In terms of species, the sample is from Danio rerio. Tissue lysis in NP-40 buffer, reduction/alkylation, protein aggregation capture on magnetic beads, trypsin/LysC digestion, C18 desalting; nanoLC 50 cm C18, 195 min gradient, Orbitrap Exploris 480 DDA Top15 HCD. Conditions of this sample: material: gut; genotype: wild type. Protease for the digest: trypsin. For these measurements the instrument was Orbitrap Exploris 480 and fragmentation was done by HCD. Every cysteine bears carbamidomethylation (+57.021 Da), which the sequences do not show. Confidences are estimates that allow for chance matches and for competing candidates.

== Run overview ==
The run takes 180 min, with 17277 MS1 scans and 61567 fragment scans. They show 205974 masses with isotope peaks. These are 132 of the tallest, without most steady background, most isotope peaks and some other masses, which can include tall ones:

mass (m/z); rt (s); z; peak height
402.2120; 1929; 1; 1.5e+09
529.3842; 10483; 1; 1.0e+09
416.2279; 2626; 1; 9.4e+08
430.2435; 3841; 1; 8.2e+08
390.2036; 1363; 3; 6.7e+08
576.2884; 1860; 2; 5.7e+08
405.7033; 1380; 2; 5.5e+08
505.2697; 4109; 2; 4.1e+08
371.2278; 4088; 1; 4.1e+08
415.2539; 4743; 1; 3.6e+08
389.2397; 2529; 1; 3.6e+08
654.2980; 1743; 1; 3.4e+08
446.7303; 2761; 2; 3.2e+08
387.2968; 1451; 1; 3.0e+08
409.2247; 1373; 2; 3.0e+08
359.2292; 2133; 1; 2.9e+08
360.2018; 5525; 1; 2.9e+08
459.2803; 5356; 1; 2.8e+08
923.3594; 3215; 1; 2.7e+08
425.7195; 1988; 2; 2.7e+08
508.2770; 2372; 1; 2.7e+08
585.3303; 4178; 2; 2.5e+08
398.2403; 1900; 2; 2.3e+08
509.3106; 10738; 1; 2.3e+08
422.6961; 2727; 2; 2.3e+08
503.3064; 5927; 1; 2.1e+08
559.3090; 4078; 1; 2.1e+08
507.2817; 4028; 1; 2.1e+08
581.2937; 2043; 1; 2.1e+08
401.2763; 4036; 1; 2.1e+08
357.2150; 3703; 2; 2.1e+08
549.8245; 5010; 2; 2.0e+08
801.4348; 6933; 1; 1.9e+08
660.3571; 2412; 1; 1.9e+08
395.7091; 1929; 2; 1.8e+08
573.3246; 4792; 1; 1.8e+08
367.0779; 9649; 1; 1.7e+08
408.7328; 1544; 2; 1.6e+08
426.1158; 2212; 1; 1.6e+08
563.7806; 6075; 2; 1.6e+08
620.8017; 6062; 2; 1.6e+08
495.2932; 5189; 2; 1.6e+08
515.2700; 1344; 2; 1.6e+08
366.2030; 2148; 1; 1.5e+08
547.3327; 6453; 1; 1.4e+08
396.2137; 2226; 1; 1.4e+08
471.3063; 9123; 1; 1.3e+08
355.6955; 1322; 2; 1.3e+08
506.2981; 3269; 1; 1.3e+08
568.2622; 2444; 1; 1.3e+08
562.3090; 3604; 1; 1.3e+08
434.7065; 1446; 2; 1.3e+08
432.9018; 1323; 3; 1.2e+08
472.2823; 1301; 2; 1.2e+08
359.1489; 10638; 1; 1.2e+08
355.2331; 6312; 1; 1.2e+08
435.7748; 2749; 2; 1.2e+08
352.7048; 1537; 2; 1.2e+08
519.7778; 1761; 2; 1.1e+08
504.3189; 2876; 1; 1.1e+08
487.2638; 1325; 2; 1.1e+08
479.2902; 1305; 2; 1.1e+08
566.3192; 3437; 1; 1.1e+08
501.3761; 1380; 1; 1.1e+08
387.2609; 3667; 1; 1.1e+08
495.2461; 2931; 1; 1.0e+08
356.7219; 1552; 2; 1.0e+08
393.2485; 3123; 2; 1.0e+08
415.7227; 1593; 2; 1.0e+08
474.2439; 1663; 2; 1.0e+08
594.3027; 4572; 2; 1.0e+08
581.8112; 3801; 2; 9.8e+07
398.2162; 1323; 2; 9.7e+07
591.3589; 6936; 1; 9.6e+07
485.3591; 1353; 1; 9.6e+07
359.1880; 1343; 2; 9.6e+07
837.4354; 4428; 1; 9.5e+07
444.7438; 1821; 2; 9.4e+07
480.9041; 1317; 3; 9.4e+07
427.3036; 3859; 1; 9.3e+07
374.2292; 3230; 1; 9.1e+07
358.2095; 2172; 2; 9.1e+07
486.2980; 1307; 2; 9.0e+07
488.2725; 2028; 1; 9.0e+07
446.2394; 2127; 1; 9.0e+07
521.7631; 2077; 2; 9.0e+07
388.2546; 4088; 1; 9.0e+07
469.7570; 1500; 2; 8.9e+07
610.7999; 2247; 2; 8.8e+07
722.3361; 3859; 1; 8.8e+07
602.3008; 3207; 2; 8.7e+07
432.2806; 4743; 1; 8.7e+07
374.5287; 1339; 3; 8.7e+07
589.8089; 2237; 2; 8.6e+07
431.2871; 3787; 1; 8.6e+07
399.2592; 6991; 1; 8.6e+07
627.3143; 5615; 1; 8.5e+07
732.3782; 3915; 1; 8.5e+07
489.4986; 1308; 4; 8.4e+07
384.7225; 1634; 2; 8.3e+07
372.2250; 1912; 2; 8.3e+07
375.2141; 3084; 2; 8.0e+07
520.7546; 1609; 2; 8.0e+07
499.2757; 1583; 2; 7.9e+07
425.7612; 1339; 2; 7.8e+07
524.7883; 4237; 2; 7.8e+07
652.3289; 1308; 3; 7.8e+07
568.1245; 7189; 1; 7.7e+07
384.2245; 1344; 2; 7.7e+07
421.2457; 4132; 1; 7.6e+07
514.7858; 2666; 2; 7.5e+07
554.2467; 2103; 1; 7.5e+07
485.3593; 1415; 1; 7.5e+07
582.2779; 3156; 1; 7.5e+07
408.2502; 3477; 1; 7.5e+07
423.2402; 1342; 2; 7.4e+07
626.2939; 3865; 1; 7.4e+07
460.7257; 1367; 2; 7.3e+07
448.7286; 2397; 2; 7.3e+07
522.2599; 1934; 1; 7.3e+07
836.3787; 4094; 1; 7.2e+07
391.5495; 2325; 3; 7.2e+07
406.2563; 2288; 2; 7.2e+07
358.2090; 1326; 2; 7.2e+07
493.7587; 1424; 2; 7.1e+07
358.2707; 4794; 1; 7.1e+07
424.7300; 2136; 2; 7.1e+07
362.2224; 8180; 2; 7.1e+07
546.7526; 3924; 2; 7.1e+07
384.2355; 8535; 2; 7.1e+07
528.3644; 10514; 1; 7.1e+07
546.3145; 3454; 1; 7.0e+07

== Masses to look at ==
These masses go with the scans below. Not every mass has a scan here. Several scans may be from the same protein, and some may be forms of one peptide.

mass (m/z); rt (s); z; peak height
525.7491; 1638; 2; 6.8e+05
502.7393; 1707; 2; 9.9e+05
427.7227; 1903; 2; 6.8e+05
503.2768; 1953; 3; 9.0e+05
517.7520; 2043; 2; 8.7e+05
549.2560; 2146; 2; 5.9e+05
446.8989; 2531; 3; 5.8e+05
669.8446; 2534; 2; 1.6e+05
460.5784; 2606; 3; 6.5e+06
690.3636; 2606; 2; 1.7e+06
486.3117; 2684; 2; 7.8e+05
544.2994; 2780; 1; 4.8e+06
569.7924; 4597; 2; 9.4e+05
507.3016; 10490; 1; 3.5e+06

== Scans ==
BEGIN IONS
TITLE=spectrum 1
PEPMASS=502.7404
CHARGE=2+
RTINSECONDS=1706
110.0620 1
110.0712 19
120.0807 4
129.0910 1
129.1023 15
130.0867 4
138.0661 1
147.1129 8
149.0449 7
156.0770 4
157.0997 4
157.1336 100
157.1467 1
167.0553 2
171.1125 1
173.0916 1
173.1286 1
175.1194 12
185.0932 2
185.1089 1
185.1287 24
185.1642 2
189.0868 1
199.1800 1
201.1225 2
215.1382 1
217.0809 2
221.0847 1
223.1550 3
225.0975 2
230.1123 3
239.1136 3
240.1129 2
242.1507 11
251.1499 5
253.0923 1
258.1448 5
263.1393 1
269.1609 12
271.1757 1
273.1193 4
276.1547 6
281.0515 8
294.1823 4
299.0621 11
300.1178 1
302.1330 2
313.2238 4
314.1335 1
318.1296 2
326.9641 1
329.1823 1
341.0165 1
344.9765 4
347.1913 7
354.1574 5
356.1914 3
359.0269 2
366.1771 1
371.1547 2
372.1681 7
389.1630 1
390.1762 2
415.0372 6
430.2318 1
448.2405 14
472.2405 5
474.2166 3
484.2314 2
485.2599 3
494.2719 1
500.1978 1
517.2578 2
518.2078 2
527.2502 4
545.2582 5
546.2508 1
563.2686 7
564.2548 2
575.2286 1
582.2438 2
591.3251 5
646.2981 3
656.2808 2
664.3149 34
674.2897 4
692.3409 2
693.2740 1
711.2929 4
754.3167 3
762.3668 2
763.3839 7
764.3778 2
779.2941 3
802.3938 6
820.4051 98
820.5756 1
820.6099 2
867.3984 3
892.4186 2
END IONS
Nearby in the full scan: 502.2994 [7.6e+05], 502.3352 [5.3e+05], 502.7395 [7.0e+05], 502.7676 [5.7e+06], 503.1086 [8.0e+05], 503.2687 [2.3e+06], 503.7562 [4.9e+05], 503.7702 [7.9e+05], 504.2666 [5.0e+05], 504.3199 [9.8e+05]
Likeliest peptide: HLDDTEFK
Posterior probability: 75%
Next best: anything else 25%
Annotation: 110.07 is H immonium, 120.08 is F immonium, 129.10 is y1-H2O, 130.09 is y1-NH3, 147.11 is y1, 223.16 is a2, 251.15 is b2, 294.18 is y2, 366.18 is b3, 582.24 is b5, 693.27 is b6-H2O, 711.29 is b6, 754.32 is y6, 867.40 is y7

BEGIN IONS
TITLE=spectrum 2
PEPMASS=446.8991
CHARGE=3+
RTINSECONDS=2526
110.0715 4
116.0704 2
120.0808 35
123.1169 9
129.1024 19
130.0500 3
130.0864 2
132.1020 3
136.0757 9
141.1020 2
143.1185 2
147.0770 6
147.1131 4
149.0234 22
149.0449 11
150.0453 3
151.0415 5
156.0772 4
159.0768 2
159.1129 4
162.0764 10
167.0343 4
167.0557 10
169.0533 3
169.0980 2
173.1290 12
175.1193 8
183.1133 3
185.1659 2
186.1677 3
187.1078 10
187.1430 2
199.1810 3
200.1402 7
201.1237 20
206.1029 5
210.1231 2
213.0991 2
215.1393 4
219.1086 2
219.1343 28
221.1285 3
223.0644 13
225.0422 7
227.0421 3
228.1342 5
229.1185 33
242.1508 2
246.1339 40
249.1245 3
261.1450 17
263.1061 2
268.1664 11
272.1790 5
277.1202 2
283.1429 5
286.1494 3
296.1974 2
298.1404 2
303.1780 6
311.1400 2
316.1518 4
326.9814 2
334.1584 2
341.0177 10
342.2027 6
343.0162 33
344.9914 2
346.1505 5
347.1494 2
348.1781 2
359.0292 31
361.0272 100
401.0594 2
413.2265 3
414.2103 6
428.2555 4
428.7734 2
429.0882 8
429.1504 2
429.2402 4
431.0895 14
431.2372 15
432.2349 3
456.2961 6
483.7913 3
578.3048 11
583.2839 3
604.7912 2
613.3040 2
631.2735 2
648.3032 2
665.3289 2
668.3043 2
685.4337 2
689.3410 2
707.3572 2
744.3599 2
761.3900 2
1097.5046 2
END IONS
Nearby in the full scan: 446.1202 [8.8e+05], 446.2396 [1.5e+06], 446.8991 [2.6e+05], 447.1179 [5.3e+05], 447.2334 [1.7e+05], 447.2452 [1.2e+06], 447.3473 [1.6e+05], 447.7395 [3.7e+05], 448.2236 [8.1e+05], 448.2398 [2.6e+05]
Likeliest peptide: IKFENEFQQR
Posterior probability: 90%
Next best: none
Annotation: 120.08 is F immonium, 175.12 is y1, 286.15 is y2-NH3, 303.18 is y2, 413.23 is y3-H2O, 414.21 is y3-NH3, 431.24 is y3, 578.30 is y4, 604.79 is y9-NH3^2, 613.30 is y9^2, 689.34 is y5-H2O, 744.36 is b6-NH3, 761.39 is b6, 1097.50 is y8

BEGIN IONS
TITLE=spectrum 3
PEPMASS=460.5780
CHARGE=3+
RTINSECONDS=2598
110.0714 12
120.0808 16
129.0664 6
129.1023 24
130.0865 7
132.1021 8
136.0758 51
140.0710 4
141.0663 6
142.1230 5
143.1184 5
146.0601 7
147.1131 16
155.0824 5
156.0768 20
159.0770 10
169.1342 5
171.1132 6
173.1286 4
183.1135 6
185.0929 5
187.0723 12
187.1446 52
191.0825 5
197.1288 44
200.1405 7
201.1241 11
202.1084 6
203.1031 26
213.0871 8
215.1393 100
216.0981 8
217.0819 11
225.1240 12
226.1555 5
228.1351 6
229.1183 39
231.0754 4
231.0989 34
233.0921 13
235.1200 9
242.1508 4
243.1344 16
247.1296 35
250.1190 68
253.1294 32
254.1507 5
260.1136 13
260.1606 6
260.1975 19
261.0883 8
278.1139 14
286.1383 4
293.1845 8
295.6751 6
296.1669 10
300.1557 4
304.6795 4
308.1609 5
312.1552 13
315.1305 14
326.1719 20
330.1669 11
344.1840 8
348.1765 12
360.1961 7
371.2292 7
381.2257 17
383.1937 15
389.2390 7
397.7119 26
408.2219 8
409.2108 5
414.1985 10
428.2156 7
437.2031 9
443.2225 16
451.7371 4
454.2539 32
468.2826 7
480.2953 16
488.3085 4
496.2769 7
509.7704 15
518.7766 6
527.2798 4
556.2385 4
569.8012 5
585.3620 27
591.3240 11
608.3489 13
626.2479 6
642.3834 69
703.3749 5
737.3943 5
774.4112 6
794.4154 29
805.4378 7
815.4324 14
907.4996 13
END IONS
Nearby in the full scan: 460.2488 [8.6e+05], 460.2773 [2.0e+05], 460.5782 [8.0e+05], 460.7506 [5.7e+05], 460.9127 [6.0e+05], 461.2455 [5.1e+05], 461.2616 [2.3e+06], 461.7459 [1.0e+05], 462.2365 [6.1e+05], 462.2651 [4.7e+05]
Likeliest peptide: ELTELGEQVKPH
Posterior probability: 99%
Next best: none
Annotation: 110.07 is H immonium, 156.08 is y1, 215.14 is a2, 225.12 is b2-H2O, 235.12 is y2-H2O, 243.13 is b2, 253.13 is y2, 296.17 is y5-NH3^2, 300.16 is internal ELG, 304.68 is y5^2, 315.13 is internal GEQ, 326.17 is b3-H2O, 344.18 is b3, 360.20 is y6-H2O^2, 381.23 is y3, 397.71 is y7^2, 414.20 is internal GEQV, 428.22 is internal LGEQ, 454.25 is y8^2, 480.30 is y4, 509.77 is y9-H2O^2, 518.78 is y9^2, 591.32 is y5-NH3, 608.35 is y5, 737.39 is y6, 794.42 is y7, 907.50 is y8

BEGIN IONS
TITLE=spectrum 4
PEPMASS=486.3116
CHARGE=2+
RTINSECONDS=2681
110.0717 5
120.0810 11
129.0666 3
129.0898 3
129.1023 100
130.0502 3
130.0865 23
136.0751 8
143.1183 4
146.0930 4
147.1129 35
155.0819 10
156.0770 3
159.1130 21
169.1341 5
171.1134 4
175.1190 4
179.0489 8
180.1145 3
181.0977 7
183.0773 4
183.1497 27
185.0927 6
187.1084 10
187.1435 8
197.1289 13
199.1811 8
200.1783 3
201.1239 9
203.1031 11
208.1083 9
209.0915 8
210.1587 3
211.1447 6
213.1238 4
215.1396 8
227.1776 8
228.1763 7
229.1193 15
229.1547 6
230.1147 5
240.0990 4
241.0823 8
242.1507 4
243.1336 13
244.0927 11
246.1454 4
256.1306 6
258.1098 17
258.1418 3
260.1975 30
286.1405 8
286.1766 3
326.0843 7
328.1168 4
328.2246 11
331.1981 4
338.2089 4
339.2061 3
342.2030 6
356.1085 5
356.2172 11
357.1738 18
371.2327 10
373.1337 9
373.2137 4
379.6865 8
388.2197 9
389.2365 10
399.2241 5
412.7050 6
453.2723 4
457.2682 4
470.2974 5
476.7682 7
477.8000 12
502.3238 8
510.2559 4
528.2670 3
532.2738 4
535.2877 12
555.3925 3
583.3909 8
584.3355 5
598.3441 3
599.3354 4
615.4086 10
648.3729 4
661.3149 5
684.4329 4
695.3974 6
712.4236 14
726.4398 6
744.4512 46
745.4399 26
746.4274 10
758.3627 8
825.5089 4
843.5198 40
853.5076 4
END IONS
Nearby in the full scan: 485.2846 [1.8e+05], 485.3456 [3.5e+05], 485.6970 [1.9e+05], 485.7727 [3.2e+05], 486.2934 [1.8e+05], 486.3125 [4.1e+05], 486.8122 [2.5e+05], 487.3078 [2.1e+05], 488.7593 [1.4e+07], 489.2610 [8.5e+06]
Likeliest peptide: KVELIEIK
Posterior probability: 99%
Next best: none
Annotation: 129.10 is y1-H2O, 130.09 is y1-NH3, 147.11 is y1, 200.18 is a2, 210.16 is b2-H2O, 211.14 is b2-NH3, 260.20 is y2, 338.21 is internal ELI-H2O, 339.21 is b3-H2O, 342.20 is internal VEL, 356.22 is internal ELI, 371.23 is y3-H2O, 389.24 is y3, 453.27 is b4-NH3, 470.30 is b4, 477.80 is p-NH3^2, 502.32 is y4, 615.41 is y5, 684.43 is a6, 695.40 is b6-NH3, 712.42 is b6, 726.44 is y6-H2O, 744.45 is y6, 825.51 is b7, 843.52 is y7

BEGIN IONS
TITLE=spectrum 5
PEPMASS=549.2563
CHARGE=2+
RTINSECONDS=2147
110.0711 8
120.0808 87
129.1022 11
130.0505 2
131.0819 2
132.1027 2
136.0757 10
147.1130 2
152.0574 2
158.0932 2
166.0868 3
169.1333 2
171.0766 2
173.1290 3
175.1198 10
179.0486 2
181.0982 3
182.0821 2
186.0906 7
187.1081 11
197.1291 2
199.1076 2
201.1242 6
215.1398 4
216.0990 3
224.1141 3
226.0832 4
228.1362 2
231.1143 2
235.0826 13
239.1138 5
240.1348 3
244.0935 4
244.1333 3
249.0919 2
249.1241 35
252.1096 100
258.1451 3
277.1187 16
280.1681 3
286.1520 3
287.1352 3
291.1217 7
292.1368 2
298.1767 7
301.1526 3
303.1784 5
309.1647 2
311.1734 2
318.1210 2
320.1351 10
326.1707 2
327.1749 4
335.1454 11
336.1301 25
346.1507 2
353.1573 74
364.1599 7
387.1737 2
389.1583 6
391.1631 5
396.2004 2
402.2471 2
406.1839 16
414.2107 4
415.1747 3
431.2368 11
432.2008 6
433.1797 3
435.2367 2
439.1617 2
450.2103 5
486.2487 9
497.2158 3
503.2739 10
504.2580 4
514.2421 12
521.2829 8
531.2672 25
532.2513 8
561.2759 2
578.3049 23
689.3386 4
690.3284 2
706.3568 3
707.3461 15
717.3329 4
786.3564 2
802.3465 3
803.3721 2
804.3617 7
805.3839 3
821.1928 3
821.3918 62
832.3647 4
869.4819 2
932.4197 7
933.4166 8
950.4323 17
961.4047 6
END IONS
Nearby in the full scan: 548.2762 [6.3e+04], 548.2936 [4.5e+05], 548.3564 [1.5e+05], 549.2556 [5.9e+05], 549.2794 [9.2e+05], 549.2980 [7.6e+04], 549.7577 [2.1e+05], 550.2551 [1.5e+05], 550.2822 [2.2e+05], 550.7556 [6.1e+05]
Relative to scan 2, the neutral mass is about 241.18 Da lighter. Recurring here: scan 2's y1, y2, y3 and y4.
Likeliest peptide: FENEFQQR
Posterior probability: 99%
Next best: none
Annotation: 120.08 is F immonium, 158.09 is y1-NH3, 175.12 is y1, 249.12 is a2, 277.12 is b2, 286.15 is y2-NH3, 303.18 is y2, 391.16 is b3, 414.21 is y3-NH3, 431.24 is y3, 561.28 is y4-NH3, 578.30 is y4, 689.34 is y5-H2O, 690.33 is y5-NH3, 707.35 is y5, 804.36 is y6-NH3, 821.39 is y6, 932.42 is y7-H2O, 933.42 is y7-NH3, 950.43 is y7

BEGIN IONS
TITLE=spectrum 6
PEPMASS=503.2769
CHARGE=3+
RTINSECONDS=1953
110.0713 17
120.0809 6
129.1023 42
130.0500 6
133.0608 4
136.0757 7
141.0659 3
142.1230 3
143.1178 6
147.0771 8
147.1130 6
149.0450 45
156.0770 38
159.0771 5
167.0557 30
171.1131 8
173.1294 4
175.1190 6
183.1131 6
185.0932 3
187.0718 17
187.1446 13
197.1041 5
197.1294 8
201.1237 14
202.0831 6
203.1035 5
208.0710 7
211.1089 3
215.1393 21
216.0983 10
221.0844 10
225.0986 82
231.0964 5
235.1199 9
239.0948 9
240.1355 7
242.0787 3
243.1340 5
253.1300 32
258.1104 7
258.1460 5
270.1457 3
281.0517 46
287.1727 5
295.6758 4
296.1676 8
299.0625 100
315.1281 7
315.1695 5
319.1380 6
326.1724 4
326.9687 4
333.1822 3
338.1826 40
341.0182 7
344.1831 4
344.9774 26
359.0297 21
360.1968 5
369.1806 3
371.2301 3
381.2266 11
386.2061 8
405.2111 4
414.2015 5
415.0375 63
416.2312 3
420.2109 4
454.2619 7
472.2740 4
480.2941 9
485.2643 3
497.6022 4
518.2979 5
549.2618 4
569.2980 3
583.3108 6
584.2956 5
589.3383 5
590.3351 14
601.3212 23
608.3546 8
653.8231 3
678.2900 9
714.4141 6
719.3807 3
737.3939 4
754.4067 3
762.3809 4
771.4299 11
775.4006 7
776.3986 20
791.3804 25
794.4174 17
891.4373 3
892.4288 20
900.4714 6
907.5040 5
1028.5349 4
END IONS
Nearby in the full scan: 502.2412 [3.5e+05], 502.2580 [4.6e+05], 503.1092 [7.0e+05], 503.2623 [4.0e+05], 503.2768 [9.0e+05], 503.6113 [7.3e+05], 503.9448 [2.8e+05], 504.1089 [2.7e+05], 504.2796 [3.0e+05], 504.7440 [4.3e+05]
Against scan 3, this peptide measures about 128.10 Da heavier. Shared peaks include scan 3's y1, y2, y3, y4, y5, y6, y7 and y8. Shifted by that mass: that scan's b2 to 371.23 (b3 here), b3 to 472.27 (b4 here).
Likeliest peptide: KELTELGEQVKPH
Posterior probability: 99%
Next best: none
Annotation: 110.07 is H immonium, 156.08 is y1, 235.12 is y2-H2O, 240.14 is b2-H2O, 253.13 is y2, 258.15 is b2, 296.17 is y5-NH3^2, 326.17 is internal ELT-H2O, 344.18 is internal ELT, 360.20 is y6-H2O^2, 371.23 is b3, 381.23 is y3, 414.20 is internal GEQV, 472.27 is b4, 480.29 is y4, 497.60 is p-NH3^3, 569.30 is y10^2, 583.31 is b5-H2O, 584.30 is b5-NH3, 601.32 is b5, 608.35 is y5, 714.41 is b6, 719.38 is y6-H2O, 737.39 is y6, 754.41 is b7-NH3, 771.43 is b7, 776.40 is y7-H2O, 794.42 is y7, 900.47 is b8, 907.50 is y8, 1028.53 is b9

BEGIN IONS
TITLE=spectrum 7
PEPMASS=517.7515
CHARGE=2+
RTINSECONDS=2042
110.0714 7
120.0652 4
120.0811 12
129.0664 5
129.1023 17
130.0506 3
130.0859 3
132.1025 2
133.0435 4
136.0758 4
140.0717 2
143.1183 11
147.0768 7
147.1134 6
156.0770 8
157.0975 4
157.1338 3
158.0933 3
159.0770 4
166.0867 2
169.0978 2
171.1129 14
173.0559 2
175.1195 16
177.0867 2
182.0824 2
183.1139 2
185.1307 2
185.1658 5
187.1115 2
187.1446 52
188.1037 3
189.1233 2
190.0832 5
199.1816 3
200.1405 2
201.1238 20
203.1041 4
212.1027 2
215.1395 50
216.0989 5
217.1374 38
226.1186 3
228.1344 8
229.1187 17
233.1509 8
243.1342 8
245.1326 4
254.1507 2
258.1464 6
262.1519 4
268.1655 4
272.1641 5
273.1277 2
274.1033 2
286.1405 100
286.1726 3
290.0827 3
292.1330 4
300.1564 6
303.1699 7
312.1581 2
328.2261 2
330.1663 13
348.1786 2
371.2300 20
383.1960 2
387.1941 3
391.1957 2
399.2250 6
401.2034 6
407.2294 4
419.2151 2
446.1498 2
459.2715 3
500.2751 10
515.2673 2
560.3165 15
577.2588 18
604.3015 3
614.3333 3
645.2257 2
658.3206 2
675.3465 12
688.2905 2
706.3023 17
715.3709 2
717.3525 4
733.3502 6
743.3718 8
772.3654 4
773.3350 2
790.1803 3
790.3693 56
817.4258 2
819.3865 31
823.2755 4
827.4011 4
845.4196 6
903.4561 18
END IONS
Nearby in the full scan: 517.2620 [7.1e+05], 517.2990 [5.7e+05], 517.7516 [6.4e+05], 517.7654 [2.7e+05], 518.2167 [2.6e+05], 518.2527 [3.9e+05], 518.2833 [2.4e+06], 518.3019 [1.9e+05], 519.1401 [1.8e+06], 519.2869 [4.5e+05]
Likeliest peptide: MLDDTNVAR
Posterior probability: 99%
Next best: none
Annotation: 158.09 is y1-NH3, 175.12 is y1, 217.14 is a2, 245.13 is b2, 446.15 is internal DDTN, 459.27 is y4, 560.32 is y5, 658.32 is y6-NH3, 675.35 is y6, 772.37 is y7-H2O, 790.37 is y7, 903.46 is y8

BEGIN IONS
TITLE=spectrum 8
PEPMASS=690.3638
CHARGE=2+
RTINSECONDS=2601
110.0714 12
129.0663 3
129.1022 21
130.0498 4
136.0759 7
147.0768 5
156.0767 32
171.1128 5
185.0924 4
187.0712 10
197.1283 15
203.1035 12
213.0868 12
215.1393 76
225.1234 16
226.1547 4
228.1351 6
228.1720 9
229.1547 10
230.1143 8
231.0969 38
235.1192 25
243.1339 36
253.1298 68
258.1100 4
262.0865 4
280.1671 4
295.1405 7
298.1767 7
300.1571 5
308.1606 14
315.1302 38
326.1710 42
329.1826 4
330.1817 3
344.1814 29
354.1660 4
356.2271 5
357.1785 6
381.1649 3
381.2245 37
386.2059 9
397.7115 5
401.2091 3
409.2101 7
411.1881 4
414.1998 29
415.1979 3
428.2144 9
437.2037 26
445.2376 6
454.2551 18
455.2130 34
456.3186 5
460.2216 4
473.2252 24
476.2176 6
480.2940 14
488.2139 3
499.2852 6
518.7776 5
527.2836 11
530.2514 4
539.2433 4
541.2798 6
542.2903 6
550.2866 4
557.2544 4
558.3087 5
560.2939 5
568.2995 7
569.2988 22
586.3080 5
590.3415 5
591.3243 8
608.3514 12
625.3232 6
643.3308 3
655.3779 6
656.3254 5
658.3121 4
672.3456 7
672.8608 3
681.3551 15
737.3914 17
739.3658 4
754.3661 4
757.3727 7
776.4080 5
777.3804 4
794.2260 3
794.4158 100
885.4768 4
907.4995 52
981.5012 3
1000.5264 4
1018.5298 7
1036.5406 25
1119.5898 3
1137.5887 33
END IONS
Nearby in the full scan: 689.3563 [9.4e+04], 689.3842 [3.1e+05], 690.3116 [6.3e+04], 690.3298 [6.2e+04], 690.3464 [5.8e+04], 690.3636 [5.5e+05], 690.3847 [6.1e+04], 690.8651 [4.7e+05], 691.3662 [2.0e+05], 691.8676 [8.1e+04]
Same neutral mass as scan 3, at another charge and at about the same time. The peaks in common include scan 3's y4, y5, y6, y7, y7^2, y8, y8^2 and y9^2.
Likeliest peptide: ELTELGEQVKPH
Posterior probability: 99%
Next best: none
Annotation: 110.07 is H immonium, 156.08 is y1, 171.11 is internal LG, 187.07 is internal GE, 203.10 is internal TE-CO, 213.09 is internal TE-H2O, 215.14 is a2, 225.12 is b2-H2O, 226.15 is internal KP, 228.14 is internal QV, 228.17 is internal VK, 230.11 is internal EQ-CO, 231.10 is internal TE, 235.12 is y2-H2O, 243.13 is b2, 253.13 is y2, 258.11 is internal EQ, 300.16 is internal ELG, 315.13 is internal GEQ, 326.17 is b3-H2O, 344.18 is b3, 356.23 is internal QVK, 357.18 is internal EQV, 381.22 is y3, 397.71 is y7^2, 414.20 is internal GEQV, 428.21 is internal LGEQ, 454.26 is y8^2, 455.21 is b4-H2O, 473.23 is b4, 480.29 is y4, 518.78 is y9^2, 560.29 is y10-H2O^2, 568.30 is b5-H2O, 569.30 is y10^2, 586.31 is b5, 591.32 is y5-NH3, 608.35 is y5, 625.32 is b6-H2O, 643.33 is b6, 681.36 is p-H2O^2, 737.39 is y6, 754.37 is b7-H2O, 776.41 is y7-H2O, 794.42 is y7, 907.50 is y8, 1018.53 is y9-H2O, 1036.54 is y9, 1137.59 is y10

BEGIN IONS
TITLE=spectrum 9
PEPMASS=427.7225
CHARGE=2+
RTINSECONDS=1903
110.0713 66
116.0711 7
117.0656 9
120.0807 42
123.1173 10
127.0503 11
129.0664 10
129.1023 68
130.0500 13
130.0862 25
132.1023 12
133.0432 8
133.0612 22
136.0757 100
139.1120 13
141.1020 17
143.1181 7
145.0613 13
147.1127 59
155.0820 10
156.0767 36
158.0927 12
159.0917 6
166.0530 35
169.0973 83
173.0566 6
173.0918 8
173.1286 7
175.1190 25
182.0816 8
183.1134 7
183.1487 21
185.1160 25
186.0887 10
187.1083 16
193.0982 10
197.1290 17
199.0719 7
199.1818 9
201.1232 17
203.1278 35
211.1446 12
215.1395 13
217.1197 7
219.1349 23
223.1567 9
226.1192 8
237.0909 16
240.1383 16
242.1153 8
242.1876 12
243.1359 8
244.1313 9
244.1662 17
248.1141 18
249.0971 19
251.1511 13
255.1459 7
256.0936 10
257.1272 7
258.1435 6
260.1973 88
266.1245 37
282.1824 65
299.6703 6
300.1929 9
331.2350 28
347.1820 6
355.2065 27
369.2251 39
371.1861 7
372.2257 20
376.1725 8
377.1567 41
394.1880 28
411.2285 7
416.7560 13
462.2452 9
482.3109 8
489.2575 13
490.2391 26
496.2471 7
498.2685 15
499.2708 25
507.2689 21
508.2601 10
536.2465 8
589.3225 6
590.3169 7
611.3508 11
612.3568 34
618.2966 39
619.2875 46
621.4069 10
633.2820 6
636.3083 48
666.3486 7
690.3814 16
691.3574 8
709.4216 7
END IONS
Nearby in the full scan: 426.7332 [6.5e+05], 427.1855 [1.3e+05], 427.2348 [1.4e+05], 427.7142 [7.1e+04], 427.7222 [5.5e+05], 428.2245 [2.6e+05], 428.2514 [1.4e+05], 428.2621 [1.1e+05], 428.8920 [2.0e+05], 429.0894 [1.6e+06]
Likeliest peptide: QHQLELS
Posterior probability: 85%
Next best: anything else 15%
Annotation: 110.07 is H immonium, 201.12 is y2-H2O, 219.13 is y2, 248.11 is b2-H2O, 249.10 is b2-NH3, 266.12 is b2, 376.17 is b3-H2O, 377.16 is b3-NH3, 394.19 is b3, 489.26 is b4-H2O, 490.24 is b4-NH3, 507.27 is b4, 589.32 is y5, 618.30 is b5-H2O, 619.29 is b5-NH3, 636.31 is b5

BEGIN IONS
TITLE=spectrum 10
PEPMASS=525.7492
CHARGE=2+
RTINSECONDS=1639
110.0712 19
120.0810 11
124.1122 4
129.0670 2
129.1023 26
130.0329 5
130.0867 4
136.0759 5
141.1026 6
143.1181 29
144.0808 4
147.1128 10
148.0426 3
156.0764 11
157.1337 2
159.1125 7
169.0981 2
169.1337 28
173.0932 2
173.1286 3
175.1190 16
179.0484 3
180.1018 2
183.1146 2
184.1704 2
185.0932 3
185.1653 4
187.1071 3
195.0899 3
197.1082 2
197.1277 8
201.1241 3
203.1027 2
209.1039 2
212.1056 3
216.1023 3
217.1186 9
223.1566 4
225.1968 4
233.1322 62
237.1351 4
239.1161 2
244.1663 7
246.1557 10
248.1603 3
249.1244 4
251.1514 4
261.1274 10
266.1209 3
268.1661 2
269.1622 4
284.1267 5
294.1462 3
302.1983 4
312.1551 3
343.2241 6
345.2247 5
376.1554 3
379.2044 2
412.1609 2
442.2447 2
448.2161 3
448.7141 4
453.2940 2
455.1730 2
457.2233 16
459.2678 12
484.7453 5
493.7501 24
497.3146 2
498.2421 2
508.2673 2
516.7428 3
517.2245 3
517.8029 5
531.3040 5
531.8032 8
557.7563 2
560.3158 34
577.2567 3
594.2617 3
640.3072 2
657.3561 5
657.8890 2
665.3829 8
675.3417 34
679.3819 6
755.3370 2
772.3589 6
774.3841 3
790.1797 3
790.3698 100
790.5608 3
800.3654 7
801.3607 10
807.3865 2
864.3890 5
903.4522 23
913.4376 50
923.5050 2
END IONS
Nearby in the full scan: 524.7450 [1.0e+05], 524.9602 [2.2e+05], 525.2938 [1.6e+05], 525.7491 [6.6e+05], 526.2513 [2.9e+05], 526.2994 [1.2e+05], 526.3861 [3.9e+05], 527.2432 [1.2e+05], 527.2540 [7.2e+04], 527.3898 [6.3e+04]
Compared with scan 7, this peptide measures about 16.00 Da heavier. Recurring here: scan 7's y1, y4, y5, y6, y7 and y8. Moved by the same mass: scan 7's b2 to 261.13.
Likeliest peptide: M(ox)LDDTNVAR
Posterior probability: 99%
Next best: none
Annotation: 175.12 is y1, 197.13 is b2-CH4SO, 233.13 is a2, 246.16 is y2, 261.13 is b2, 312.16 is b3-CH4SO, 345.22 is y3, 376.16 is b3, 442.24 is y4-NH3, 459.27 is y4, 493.75 is p-CH4SO^2, 516.74 is p-H2O^2, 560.32 is y5, 675.34 is y6, 772.36 is y7-H2O, 790.37 is y7, 903.45 is y8

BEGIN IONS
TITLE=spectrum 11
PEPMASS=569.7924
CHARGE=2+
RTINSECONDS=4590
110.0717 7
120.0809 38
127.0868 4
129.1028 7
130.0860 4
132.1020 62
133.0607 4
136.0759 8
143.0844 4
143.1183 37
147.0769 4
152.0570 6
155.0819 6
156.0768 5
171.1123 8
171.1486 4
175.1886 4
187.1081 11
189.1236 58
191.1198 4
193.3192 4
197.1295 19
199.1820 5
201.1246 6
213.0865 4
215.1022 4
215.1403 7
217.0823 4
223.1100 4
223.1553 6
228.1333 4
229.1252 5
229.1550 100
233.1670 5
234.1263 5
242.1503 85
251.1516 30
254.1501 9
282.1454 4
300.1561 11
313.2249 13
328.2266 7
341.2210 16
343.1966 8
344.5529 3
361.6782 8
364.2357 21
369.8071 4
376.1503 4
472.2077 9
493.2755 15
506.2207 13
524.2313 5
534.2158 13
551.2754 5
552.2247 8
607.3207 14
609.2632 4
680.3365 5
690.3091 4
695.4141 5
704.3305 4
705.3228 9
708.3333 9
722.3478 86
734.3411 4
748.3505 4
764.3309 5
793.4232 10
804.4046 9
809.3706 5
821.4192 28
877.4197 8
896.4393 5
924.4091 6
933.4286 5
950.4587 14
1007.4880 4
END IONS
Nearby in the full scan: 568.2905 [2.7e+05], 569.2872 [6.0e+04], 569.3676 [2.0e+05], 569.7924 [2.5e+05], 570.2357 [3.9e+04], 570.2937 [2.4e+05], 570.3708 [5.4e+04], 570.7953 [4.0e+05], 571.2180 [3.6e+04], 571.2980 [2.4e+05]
Likeliest peptide: LHLENDVEGL
Posterior probability: 99%
Next best: none
Annotation: 110.07 is H immonium, 132.10 is y1, 171.11 is y2-H2O, 189.12 is y2, 223.16 is a2, 251.15 is b2, 300.16 is y3-H2O, 361.68 is b6^2, 364.24 is b3, 472.21 is internal LEND, 493.28 is b4, 607.32 is b5, 704.33 is b6-H2O, 705.32 is b6-NH3, 722.35 is b6, 793.42 is a7, 821.42 is b7, 933.43 is b8-NH3, 950.46 is b8, 1007.49 is b9

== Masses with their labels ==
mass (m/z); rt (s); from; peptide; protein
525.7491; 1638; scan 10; M(ox)LDDTNVAR; krt18a.2 (or a close relative)
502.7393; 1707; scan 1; HLDDTEFK (uncertain); apoa1b, if the peptide is right
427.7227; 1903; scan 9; QHQLELS; krt18a.2 (or a close relative)
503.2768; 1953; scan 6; KELTELGEQVKPH; apoa1b
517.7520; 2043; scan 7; MLDDTNVAR; krt18a.2 (or a close relative)
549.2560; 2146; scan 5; FENEFQQR; krt18a.2 (or a close relative)
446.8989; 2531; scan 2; IKFENEFQQR; krt18a.2 (or a close relative)
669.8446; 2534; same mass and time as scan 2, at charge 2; IKFENEFQQR; krt18a.2 (or a close relative)
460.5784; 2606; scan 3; ELTELGEQVKPH; apoa1b
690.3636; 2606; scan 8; ELTELGEQVKPH; apoa1b
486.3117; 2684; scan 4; KVELIEIK; krt18a.2 (or a close relative)
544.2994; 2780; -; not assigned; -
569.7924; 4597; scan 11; LHLENDVEGL; krt18a.2 (or a close relative)
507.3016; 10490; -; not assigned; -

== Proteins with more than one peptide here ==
- Scans 2, 4, 5, 7, 9, 10 and 11: 6 peptides of Keratin 18a, tandem duplicate 2 (krt18a.2, F1R5D5). These scans cover residues 179-188, 201-227 and 229-235 of its 423 residues.
- Scans 3, 6 and 8: 2 peptides of Apolipoprotein A-Ib (apoa1b, A0A0R4IKF0). These scans cover residues 230-242 of its 257 residues. Scan 1 may belong here too.